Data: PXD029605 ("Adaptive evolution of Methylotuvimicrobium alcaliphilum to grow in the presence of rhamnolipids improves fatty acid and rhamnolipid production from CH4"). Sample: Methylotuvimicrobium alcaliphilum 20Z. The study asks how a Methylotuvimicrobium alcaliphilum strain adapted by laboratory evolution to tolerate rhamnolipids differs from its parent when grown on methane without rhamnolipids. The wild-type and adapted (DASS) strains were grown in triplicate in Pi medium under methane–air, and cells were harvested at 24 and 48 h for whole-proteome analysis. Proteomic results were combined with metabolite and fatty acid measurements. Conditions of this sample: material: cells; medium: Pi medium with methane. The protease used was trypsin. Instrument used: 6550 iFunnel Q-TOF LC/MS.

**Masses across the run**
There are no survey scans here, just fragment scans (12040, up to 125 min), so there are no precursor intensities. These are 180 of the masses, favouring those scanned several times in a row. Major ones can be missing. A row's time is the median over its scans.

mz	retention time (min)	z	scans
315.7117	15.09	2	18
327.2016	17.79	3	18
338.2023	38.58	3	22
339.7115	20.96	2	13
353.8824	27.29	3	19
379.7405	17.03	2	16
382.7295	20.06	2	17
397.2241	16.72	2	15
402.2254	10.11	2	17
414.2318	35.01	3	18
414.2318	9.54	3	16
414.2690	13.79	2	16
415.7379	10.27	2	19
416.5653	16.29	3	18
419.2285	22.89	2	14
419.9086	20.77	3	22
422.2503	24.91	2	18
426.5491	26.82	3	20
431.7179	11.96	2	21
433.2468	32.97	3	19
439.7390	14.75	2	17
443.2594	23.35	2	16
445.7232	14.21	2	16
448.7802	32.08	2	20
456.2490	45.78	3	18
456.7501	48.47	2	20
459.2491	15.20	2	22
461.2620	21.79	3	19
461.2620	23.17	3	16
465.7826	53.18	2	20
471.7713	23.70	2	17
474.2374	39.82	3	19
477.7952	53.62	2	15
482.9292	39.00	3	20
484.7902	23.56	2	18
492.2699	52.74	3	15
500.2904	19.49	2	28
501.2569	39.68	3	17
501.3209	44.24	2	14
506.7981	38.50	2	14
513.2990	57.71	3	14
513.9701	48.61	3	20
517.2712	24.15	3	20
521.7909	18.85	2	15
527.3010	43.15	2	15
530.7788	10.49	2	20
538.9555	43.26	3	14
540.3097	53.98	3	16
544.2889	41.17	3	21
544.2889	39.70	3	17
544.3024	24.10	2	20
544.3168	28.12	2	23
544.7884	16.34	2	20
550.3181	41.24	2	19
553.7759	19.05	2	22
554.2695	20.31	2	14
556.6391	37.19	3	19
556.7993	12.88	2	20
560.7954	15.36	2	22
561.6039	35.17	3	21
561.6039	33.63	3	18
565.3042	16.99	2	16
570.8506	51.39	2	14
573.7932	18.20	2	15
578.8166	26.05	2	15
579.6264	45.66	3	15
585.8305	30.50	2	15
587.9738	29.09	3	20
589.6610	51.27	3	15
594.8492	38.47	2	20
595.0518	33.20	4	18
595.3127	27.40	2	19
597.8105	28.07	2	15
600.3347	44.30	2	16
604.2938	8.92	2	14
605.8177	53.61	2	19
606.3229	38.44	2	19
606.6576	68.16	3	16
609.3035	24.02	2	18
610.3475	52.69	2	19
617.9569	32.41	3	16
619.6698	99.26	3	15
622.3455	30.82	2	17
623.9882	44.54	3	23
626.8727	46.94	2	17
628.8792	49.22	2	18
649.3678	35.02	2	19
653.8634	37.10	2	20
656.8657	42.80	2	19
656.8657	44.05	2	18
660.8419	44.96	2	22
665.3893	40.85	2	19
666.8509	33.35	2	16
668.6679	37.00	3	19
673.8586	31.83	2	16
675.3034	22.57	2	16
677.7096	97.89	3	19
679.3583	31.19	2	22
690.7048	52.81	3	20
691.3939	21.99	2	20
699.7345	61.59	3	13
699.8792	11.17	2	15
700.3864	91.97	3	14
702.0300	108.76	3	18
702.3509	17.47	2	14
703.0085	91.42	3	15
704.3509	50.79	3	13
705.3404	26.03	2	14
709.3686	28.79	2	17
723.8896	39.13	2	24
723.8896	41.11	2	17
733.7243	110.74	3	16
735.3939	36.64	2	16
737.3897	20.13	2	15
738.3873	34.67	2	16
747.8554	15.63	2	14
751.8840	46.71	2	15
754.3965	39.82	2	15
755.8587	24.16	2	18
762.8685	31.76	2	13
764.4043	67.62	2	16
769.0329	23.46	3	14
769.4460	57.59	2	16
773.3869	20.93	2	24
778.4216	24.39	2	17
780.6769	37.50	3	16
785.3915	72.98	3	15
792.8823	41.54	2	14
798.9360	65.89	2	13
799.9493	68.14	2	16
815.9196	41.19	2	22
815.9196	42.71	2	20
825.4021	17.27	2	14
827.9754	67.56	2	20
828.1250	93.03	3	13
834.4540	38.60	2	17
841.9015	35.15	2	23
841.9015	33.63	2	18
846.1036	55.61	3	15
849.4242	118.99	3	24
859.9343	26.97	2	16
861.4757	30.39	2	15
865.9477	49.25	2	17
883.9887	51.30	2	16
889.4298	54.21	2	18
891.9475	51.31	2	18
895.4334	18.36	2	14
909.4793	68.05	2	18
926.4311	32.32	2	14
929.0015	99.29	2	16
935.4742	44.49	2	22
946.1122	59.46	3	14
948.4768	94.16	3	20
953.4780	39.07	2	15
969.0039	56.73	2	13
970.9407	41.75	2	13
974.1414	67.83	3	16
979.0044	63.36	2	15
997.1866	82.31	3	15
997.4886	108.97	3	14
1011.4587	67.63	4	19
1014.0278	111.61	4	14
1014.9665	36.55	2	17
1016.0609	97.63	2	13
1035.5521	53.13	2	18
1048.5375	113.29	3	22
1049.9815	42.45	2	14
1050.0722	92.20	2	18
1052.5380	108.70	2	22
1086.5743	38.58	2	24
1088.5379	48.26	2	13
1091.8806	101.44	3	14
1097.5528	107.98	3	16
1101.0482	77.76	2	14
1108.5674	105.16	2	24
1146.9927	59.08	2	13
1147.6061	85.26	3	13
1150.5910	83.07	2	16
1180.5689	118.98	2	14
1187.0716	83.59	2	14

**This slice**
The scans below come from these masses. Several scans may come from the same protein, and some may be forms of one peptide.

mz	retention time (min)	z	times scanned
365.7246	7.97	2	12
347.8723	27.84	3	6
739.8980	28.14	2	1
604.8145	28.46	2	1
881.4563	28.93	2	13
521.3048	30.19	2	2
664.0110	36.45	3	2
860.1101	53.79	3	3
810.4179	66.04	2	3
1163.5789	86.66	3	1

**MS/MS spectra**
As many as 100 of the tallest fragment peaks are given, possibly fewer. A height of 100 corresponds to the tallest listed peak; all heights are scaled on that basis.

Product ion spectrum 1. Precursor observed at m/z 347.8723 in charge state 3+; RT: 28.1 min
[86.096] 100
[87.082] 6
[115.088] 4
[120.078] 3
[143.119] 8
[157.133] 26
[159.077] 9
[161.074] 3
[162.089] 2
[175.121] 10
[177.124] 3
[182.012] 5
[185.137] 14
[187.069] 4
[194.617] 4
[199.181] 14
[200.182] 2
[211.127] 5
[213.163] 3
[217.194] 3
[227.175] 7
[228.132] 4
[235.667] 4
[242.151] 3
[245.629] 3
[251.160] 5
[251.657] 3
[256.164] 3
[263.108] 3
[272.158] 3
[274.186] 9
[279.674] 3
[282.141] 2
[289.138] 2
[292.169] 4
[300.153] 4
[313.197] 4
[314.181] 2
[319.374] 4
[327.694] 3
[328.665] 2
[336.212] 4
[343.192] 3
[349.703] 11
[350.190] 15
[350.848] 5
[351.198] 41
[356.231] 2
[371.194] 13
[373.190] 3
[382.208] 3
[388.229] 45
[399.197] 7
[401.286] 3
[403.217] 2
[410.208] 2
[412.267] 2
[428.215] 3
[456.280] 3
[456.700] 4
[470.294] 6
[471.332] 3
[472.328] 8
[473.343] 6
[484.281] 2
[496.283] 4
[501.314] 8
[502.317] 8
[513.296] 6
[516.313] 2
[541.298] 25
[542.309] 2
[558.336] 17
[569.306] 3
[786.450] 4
Top hit: AIADLGLNVR (prob. 99%)
Ions assigned:
86.096	imm. L/I
388.229	y3
157.133	a2
541.298	b6
558.336	y5
371.194	b4
175.121	y1
274.186	y2
501.314	y4
251.160	y4++
300.153	int. IAD
336.212	y6++
194.617	y3++
228.132	int. LN
786.450	y7
279.674	y5++
327.694	y6-NH3++
256.164	b3
456.280	a5
484.281	b5

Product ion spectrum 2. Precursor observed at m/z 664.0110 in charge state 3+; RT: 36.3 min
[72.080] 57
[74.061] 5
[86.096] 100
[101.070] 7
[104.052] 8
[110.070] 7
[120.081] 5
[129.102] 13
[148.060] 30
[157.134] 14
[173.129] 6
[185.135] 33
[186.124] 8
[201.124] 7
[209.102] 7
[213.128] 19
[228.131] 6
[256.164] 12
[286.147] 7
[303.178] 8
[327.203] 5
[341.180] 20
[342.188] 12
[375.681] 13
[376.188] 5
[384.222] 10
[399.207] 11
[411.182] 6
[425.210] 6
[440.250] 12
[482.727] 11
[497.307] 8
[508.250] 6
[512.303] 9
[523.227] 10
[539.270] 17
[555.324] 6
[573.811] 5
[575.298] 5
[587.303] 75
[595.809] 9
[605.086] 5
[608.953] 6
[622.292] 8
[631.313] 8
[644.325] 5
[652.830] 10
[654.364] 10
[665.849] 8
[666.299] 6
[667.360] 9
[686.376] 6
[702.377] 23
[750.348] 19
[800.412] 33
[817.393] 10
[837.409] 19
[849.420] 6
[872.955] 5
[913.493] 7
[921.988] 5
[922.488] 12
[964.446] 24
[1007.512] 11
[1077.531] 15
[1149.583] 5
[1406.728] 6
Top hit: AHNAEVQVDLINVPDKVE (prob. 99%)
Ions assigned:
86.096	imm. L/I
587.303	y5
72.080	imm. V
800.412	y7
148.060	y1
964.446	b9
702.377	b13++
341.180	int. PDK
750.348	b7
539.270	b10++
1077.531	b10
375.681	b7++
440.250	int. VPDK
482.727	b9++
652.830	b12++
523.227	b5
595.809	b11++
622.292	b6
913.493	y8
110.070	imm. H
209.102	b2
101.070	imm. Q
849.420	b8
686.376	y6
425.210	b8++
921.988	b17++
327.203	int. VQV
644.325	b12-NH3++

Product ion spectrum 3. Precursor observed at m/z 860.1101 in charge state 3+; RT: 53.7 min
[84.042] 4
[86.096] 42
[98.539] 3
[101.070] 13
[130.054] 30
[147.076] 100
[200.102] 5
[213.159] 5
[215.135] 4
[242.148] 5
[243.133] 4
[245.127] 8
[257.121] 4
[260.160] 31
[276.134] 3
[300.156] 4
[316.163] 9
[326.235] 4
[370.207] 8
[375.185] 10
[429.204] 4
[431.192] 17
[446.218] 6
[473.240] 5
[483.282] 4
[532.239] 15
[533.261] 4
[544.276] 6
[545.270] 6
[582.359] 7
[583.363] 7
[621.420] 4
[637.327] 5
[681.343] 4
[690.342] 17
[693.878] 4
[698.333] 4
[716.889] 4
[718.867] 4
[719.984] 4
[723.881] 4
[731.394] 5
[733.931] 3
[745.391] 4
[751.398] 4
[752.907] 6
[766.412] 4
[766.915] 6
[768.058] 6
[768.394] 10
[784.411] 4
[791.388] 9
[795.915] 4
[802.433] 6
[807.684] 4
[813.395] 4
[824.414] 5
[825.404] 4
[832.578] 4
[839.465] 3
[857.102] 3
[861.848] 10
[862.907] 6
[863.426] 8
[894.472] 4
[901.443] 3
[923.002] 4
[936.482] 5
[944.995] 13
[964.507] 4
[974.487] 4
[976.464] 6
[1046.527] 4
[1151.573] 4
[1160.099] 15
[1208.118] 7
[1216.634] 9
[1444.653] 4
Top hit: LGAQIVGVHTGLDAQAAGQTPFADLQ (prob. 90%)
Ions assigned:
147.076	y1
86.096	imm. L/I
260.160	y2
431.192	int. PFAD
690.342	y6
1160.099	b24++
944.995	b20++
101.070	imm. Q
375.185	y3
1216.634	b25++
316.163	int. PFA
791.388	y7
370.207	b4
245.127	int. PF
582.359	b6
1208.118	b25-NH3++
446.218	y4
766.915	b16++ isotope
544.276	int. PFADL
976.464	y9
936.482	b20-NH3++
200.102	int. AQ
242.148	b3
213.159	int. IV
429.204	y4-NH3
300.156	int. LDA
243.133	y2-NH3
766.412	b16++
894.472	b19++
1151.573	b24-NH3++
257.121	int. GAQ
901.443	y8-H2O

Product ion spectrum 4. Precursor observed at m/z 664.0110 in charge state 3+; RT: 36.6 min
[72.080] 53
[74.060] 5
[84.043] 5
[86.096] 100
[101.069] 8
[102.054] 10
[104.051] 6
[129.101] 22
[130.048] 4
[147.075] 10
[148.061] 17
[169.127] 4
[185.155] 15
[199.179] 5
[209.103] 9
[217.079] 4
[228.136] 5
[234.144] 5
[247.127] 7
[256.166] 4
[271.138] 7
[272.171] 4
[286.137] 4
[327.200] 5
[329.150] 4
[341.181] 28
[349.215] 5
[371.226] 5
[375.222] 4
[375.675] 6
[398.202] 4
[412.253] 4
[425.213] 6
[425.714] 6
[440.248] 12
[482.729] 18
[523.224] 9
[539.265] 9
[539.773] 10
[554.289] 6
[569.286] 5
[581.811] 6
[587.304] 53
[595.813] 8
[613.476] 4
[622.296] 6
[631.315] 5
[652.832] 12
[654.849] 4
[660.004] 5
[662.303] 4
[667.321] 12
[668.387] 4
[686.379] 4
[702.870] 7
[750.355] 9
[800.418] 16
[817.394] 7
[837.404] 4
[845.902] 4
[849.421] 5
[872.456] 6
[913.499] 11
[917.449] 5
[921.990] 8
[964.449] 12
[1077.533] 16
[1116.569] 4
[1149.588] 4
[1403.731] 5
The same precursor as scan 2 and at about the same time. Recurring here: that scan's b11++, b12++, b17++, y1, y5, y6, y7 and y8.
Top hit: AHNAEVQVDLINVPDKVE (prob. 99%)
Ions assigned:
86.096	imm. L/I
72.080	imm. V
587.304	y5
341.181	int. PDK
482.729	b9++
148.061	y1
800.418	y7
1077.533	b10
652.832	b12++
440.248	int. VPDK
964.449	b9
913.499	y8
102.054	imm. E
539.265	b10++
523.224	b5
750.355	b7
209.103	b2
595.813	b11++
101.069	imm. Q
921.990	b17++
247.127	y2
375.675	b7++
425.714	b8++ isotope
622.296	b6
872.456	b16++
425.213	b8++
1403.731	b13
327.200	int. VQV
228.136	int. VQ
849.421	b8
569.286	y5-H2O
375.222	y3
130.048	y1-H2O
686.379	y6

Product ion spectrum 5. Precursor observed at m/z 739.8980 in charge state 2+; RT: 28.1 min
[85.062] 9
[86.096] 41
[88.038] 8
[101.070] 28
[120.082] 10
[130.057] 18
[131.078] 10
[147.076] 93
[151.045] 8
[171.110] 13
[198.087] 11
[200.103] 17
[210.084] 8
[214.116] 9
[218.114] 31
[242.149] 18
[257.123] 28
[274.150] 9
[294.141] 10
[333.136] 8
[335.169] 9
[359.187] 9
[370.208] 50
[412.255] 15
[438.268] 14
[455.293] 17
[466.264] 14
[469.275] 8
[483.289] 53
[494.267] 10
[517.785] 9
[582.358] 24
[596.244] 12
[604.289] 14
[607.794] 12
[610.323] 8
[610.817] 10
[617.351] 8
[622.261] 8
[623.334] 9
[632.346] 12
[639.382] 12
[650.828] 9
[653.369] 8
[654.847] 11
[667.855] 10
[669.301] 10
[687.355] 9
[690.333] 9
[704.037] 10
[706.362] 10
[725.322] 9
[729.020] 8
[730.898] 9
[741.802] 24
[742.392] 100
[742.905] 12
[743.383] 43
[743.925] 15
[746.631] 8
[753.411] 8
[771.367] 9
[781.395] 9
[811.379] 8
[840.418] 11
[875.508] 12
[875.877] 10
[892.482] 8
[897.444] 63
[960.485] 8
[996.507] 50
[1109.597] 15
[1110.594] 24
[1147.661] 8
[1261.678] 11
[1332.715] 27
Relative to scan 3, the neutral mass is about 1099.53 Da lighter. The peaks in common include scan 3's b3, b4, b6 and y1.
Top hit: LGAQIVGVHTGLDAQ (prob. 99%)
Ions assigned:
147.076	y1
897.444	y9
483.289	b5
996.507	y10
370.208	b4
86.096	imm. L/I
218.114	y2
257.123	int. GAQ
101.070	imm. Q
1332.715	b14
582.358	b6
242.149	b3
455.293	a5
200.103	y2-H2O
1109.597	y11
412.255	int. AQIV
604.289	y6
466.264	b5-NH3
171.110	b2
875.508	b9
639.382	b7
654.847	y13++
1261.678	b13
840.418	y8
610.817	y12-NH3++
730.898	precursor-H2O++
88.038	imm. D
333.136	y3
610.323	y12-H2O++

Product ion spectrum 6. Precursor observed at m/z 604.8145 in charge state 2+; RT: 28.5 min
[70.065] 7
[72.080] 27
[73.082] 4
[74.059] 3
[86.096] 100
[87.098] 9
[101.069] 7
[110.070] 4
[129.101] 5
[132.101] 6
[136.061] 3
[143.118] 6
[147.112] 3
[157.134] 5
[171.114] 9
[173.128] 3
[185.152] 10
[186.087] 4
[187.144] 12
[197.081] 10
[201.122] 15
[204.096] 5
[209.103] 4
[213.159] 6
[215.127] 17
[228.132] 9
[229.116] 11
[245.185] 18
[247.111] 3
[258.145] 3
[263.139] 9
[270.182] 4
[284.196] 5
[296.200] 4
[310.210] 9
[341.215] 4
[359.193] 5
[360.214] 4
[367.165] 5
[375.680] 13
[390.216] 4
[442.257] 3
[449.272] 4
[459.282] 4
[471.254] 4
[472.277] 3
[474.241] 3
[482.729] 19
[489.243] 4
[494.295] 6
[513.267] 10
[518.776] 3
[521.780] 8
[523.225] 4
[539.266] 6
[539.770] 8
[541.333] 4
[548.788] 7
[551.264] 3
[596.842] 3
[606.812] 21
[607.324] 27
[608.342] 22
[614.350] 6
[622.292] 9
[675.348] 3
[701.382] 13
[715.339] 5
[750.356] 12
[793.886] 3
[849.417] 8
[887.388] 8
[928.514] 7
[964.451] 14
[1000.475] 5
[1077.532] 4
Compared with scan 2, this peptide measures about 781.40 Da lighter. Recurring here: that scan's b6, b7, b7++, b8, b9, b9++, b10 and b10++. Moved by the same mass: scan 2's y8 to 132.101 (y1 here).
Top hit: AHNAEVQVDLI (prob. 99%)
Ions assigned:
86.096	imm. L/I
72.080	imm. V
482.729	b9++
245.185	y2
964.451	b9
375.680	b7++
750.356	b7
622.292	b6
87.098	imm. L/I isotope
539.770	b10++ isotope
849.417	b8
101.069	imm. Q
539.266	b10++
132.101	y1
367.165	b7-NH3++
360.214	y3
1077.532	b10
209.103	b2
459.282	y4
110.070	imm. H
523.225	b5

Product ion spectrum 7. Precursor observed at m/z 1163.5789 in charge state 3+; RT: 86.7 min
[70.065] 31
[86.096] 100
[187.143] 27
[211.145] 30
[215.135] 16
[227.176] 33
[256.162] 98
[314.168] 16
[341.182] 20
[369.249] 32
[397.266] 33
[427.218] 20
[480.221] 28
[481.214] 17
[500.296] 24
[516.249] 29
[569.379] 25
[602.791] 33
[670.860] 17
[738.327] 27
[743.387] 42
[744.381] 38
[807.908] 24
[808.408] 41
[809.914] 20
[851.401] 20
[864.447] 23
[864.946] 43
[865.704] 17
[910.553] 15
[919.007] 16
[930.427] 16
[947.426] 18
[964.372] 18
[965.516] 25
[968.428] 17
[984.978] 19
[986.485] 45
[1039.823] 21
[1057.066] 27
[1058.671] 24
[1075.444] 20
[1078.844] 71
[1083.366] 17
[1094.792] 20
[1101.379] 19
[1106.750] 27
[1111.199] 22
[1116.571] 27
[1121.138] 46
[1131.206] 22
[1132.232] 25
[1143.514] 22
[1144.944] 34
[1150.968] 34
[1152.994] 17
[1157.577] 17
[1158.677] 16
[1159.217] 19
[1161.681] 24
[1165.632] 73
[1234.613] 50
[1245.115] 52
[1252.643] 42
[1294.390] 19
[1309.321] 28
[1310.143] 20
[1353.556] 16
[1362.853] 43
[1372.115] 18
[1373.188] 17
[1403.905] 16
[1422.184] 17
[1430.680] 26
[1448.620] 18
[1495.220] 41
Top hit: AALLMEDQNFDEALSLIEPAIESDRDNLSLR (prob. 90%)
Ions assigned:
86.096	imm. L/I
256.162	b3
864.946	y15++ isotope
743.387	y13++
1495.220	y26++
808.408	y14++ isotope
602.791	y10++
369.249	b4
70.065	imm. P
1430.680	y25++
500.296	b5
807.908	y14++
864.447	y15++
1448.620	b13
1373.188	y24++
1157.577	precursor-H2O+++
1422.184	y25-NH3++
314.168	int. EAL

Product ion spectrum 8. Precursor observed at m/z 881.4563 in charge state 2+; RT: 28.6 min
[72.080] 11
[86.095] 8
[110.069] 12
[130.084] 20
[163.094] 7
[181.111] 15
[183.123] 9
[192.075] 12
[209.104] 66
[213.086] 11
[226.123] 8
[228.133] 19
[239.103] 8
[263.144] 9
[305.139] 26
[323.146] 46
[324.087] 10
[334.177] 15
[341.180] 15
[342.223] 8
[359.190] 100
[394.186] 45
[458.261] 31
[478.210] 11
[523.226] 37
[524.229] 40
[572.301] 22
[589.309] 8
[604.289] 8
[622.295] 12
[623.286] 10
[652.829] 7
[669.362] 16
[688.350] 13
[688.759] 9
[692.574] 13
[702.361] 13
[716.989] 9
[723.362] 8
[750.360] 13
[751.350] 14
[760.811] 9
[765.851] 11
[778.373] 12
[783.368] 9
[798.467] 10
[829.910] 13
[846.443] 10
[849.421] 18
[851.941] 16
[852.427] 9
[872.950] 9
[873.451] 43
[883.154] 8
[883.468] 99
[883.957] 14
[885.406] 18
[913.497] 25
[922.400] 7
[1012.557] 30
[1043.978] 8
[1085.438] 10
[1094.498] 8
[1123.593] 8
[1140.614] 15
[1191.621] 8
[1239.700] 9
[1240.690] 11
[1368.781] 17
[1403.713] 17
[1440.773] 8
Compared with scan 2, the neutral mass is about 228.11 Da lighter. Shared peaks include scan 2's b2, b5, b6, b7, b8, b12++ and b13++. Moved by the same mass: that scan's y5 to 359.190 (y3 here), y6 to 458.261 (y4 here), y7 to 572.301 (y5 here).
Top hit: AHNAEVQVDLINVPDK (prob. 99%)
Ions assigned:
359.190	y3
209.104	b2
323.146	b3
394.186	b4
523.226	b5
458.261	y4
1012.557	y9
305.139	b3-H2O
913.497	y8
572.301	y5
130.084	y1-NH3
228.133	int. VQ
849.421	b8
1403.713	b13
181.111	a2
1140.614	y10
341.180	y3-H2O
750.360	b7
702.361	b13++
622.295	b6
110.069	imm. H
72.080	imm. V
213.086	int. PD
798.467	y7
872.950	precursor-NH3++
1239.700	y11
1123.593	y10-NH3
86.095	imm. L/I
604.289	b6-H2O
652.829	b12++

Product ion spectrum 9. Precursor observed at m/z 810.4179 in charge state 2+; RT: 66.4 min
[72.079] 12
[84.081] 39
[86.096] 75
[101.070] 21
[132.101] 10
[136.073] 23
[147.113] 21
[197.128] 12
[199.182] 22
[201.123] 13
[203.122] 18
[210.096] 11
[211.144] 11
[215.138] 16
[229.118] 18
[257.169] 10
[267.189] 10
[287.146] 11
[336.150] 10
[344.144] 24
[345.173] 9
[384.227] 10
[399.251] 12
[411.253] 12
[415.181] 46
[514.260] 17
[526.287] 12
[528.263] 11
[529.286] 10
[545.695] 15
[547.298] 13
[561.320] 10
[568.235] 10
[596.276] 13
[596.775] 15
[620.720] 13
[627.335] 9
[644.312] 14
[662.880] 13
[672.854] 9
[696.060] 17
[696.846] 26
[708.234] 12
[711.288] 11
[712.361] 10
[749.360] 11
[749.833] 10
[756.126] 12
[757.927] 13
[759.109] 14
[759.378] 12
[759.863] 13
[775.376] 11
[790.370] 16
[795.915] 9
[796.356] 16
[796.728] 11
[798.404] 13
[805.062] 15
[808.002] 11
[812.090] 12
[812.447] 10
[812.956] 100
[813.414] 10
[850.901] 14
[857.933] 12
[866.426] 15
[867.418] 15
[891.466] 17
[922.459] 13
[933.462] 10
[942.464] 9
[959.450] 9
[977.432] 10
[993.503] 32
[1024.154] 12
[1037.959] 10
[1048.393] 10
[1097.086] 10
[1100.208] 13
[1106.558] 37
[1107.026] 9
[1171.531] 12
Top hit: DIDAVIADYQDLIR (prob. 99%)
Ions assigned:
86.096	imm. L/I
415.181	b4
993.503	y8
344.144	b3
136.073	imm. Y
101.070	imm. Q
229.118	b2
514.260	b5
922.459	y7
201.123	a2
72.079	imm. V
813.414	b8
627.335	b6

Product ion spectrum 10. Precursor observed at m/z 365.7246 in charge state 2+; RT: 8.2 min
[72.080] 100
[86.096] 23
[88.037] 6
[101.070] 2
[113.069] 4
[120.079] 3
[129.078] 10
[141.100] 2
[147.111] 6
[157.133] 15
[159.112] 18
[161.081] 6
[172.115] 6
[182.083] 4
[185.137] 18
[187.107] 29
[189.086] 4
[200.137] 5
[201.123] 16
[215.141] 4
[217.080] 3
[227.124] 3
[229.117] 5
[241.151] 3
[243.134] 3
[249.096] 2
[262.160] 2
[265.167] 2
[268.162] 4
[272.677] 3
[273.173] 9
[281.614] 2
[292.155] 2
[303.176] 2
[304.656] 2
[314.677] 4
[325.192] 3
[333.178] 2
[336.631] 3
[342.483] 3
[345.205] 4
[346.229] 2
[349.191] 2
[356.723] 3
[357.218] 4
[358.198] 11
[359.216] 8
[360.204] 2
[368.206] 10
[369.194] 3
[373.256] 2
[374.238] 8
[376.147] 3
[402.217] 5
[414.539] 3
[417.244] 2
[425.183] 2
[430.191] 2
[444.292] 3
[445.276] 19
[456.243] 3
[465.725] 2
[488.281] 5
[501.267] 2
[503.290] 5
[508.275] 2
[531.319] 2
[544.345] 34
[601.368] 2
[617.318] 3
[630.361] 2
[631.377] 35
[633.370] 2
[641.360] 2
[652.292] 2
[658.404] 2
Top hit: VSVAGGIK (prob. 98%)
Ions assigned:
72.080	imm. V
631.377	y7
544.345	y6
187.107	b2
86.096	imm. L/I
445.276	y5
159.112	a2
374.238	y4
147.111	y1
357.218	b4
268.162	b3-H2O
356.723	precursor-H2O++
272.677	y6++

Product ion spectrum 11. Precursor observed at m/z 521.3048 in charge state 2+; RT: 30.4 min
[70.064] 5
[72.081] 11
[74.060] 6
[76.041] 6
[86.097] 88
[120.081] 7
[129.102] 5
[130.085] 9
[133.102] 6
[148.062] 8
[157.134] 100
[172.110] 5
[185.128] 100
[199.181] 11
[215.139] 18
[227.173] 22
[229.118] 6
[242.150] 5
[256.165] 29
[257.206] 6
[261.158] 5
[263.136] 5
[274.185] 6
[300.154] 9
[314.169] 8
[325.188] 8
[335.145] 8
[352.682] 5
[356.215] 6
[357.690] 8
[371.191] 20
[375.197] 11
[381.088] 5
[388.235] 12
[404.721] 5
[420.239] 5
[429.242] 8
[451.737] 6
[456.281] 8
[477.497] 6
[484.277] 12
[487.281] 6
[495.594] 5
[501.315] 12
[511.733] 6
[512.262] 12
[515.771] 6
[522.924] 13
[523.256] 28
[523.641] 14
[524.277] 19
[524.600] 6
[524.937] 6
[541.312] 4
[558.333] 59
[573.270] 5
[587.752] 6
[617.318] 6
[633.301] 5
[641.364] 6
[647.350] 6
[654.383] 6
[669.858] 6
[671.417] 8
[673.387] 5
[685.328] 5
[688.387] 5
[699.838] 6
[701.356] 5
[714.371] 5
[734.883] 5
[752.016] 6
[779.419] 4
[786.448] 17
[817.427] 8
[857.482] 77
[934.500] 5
Same neutral mass as scan 1, in a different charge state, but 2 min later. Shared peaks include that scan's b3, b4, b5, y2, y3, y4, y5 and y7.
Top hit: AIADLGLNVR (prob. 99%)
Ions assigned:
185.128	b2
157.134	a2
86.097	imm. L/I
857.482	y8
558.333	y5
256.165	b3
371.191	b4
786.448	y7
388.235	y3
484.277	b5
501.315	y4
72.081	imm. V
300.154	int. IAD
456.281	a5
429.242	y8++
671.417	y6
654.383	b7
274.185	y2
229.118	int. DL
420.239	y8-H2O++
541.312	y5-NH3

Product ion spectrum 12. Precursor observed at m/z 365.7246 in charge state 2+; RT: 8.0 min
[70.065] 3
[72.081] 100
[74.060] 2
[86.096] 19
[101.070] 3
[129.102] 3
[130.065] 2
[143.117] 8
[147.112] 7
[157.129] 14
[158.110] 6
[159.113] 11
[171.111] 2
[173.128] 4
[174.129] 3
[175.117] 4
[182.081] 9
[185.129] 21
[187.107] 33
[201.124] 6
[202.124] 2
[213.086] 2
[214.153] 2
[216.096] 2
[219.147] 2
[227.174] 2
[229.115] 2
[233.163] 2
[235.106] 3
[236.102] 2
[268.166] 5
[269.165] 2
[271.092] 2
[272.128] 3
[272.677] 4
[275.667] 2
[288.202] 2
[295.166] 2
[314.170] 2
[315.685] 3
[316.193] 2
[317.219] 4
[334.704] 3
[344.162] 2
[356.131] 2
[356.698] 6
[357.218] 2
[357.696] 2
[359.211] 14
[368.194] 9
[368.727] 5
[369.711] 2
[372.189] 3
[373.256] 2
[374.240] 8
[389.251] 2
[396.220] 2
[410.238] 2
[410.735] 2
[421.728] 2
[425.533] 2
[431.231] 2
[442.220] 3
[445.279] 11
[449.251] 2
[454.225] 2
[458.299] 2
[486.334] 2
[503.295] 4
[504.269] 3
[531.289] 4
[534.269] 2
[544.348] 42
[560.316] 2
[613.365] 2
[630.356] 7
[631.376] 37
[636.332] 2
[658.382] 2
Same precursor as scan 10 and at about the same time. Shared peaks include that scan's b2, b4, y1, y4, y5, y6, y6++ and y7.
Top hit: VSVAGGIK (prob. 99%)
Ions assigned:
72.081	imm. V
544.348	y6
631.376	y7
187.107	b2
86.096	imm. L/I
159.113	a2
445.279	y5
143.117	int. VA-CO
374.240	y4
147.112	y1
268.166	b3-H2O
317.219	y3
272.677	y6++
129.102	y1-H2O
357.218	b4
171.111	int. VA
613.365	y7-H2O
316.193	y7++
396.220	b5-H2O

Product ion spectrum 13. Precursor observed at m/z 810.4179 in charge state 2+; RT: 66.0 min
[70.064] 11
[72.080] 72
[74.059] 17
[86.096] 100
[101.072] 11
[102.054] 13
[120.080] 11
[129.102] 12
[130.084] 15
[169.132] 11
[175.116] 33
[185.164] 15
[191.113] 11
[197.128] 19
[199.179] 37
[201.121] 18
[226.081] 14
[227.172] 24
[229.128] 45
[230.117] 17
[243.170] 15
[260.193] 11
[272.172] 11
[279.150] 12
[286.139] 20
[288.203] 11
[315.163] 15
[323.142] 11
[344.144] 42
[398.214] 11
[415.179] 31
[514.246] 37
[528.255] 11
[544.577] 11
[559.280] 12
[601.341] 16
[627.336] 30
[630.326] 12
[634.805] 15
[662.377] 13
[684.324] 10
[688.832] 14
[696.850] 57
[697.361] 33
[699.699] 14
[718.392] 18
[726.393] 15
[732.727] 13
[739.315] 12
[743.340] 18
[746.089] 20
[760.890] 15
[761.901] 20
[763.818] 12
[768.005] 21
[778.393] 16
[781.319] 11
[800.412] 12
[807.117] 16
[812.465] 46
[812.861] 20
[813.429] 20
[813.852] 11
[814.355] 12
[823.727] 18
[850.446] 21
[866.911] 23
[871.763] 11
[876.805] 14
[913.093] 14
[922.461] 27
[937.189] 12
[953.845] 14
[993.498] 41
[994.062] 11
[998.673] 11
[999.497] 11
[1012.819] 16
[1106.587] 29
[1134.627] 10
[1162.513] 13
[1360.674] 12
The same precursor as scan 9 and at about the same time. Shared peaks include that scan's b3, b4, b6, y7 and y8.
Top hit: DIDAVIADYQDLIR (prob. 99%)
Ions assigned:
86.096	imm. L/I
72.080	imm. V
344.144	b3
993.498	y8
514.246	b5
175.116	y1
415.179	b4
627.336	b6
1106.587	y9
922.461	y7
286.139	int. DAV
201.121	a2
630.326	y11-NH3++
288.203	y2
101.072	imm. Q

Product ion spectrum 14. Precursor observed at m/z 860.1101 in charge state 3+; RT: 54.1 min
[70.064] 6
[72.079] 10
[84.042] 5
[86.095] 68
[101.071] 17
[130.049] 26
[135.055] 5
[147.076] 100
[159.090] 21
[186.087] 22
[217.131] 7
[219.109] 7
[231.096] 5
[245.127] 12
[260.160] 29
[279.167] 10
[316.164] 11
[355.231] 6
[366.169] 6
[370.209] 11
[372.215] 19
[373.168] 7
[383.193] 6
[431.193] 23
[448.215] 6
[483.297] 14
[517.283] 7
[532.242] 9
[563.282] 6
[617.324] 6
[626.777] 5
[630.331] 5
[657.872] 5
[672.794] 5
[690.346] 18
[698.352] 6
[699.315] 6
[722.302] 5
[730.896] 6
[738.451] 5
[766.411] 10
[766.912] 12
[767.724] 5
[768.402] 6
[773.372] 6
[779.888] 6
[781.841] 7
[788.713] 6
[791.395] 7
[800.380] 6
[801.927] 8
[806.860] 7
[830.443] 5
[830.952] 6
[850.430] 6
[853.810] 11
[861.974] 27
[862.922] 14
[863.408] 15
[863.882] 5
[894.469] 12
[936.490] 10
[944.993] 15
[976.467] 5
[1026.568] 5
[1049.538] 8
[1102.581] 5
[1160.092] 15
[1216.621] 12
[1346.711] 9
The same precursor as scan 3 and at about the same time. Recurring here: that scan's b20++, b24++, b25++, y1, y2, y6, y7 and y9.
Top hit: LGAQIVGVHTGLDAQAAGQTPFADLQ (prob. 99%)
Ions assigned:
147.076	y1
86.095	imm. L/I
260.160	y2
130.049	y1-NH3
431.193	int. PFAD
186.087	int. GQ
690.346	y6
101.071	imm. Q
1160.092	b24++
944.993	b20++
483.297	b5
1216.621	b25++
894.469	b19++
766.912	b16++ isotope
245.127	int. PF
370.209	b4
316.164	int. PFA
766.411	b16++
936.490	b20-NH3++
72.079	imm. V
801.927	b17++
517.283	b11++
791.395	y7
217.131	int. PF-CO
730.896	b15++
70.064	imm. P
773.372	y7-H2O
830.952	b18++ isotope
976.467	y9
1102.581	b23++
738.451	b8
657.872	b14-H2O++
830.443	b18++

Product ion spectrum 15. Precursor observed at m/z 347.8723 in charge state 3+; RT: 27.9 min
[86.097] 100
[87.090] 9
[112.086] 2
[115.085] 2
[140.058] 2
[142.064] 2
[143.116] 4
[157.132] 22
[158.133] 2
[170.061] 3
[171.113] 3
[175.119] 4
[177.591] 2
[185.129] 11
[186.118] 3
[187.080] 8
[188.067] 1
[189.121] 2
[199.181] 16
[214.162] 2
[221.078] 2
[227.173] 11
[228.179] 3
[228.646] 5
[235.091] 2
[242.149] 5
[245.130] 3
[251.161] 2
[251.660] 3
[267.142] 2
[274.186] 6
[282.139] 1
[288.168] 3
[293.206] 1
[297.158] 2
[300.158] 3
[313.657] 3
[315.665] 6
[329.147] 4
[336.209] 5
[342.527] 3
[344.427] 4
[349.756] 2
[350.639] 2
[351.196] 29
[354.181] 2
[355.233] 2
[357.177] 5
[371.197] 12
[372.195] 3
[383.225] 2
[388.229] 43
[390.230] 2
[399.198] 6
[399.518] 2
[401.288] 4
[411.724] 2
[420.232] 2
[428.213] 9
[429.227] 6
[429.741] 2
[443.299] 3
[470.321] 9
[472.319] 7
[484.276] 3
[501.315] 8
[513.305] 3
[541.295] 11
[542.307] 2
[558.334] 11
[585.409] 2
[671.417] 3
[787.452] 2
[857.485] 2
Same precursor as scan 1 and at about the same time. Shared peaks include that scan's b6, y1, y2, y3, y4, y4++, y5 and y6++.
Top hit: AIADLGLNVR (prob. 99%)
Ions assigned:
86.097	imm. L/I
388.229	y3
157.132	a2
371.197	b4
185.129	b2
558.334	y5
541.295	b6
501.315	y4
274.186	y2
336.209	y6++
357.177	int. ADLG
175.119	y1
484.276	b5
671.417	y6
171.113	int. LG
300.158	int. IAD
513.305	a6
251.161	y4++
420.232	y8-H2O++
857.485	y8
158.133	a2 isotope
112.086	imm. R-NH3

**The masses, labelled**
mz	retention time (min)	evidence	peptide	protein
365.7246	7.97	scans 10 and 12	VSVAGGIK	hps1
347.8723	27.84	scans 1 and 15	AIADLGLNVR	hps1
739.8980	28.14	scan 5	LGAQIVGVHTGLDAQ	hps1
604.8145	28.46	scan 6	AHNAEVQVDLI	hps1
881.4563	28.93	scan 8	AHNAEVQVDLINVPDK	hps1
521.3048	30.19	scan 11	AIADLGLNVR	hps1
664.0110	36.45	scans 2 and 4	AHNAEVQVDLINVPDKVE	hps1
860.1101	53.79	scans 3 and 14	LGAQIVGVHTGLDAQAAGQTPFADLQ	hps1
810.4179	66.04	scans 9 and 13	DIDAVIADYQDLIR	Ancillary SecYEG translocon subunit/Cell division coordinator CpoB TPR domain-containing protein (G4SX53)
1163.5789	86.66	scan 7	AALLMEDQNFDEALSLIEPAIESDRDNLSLR	Ancillary SecYEG translocon subunit/Cell division coordinator CpoB TPR domain-containing protein (G4SX53)

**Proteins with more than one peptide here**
- Scans 1, 2, 3, 4, 5, 6, 8, 10, 11, 12, 14 and 15: 7 peptides of 3-hexulose-6-phosphate synthase (hps1, G4T0K5). These scans cover residues 104-121 and 129-172 of its 215 residues.
- Scans 7, 9 and 13: 2 peptides of Ancillary SecYEG translocon subunit/Cell division coordinator CpoB TPR domain-containing protein (MEALZ_1420, G4SX53). These scans cover residues 171-201 and 213-226 of its 837 residues.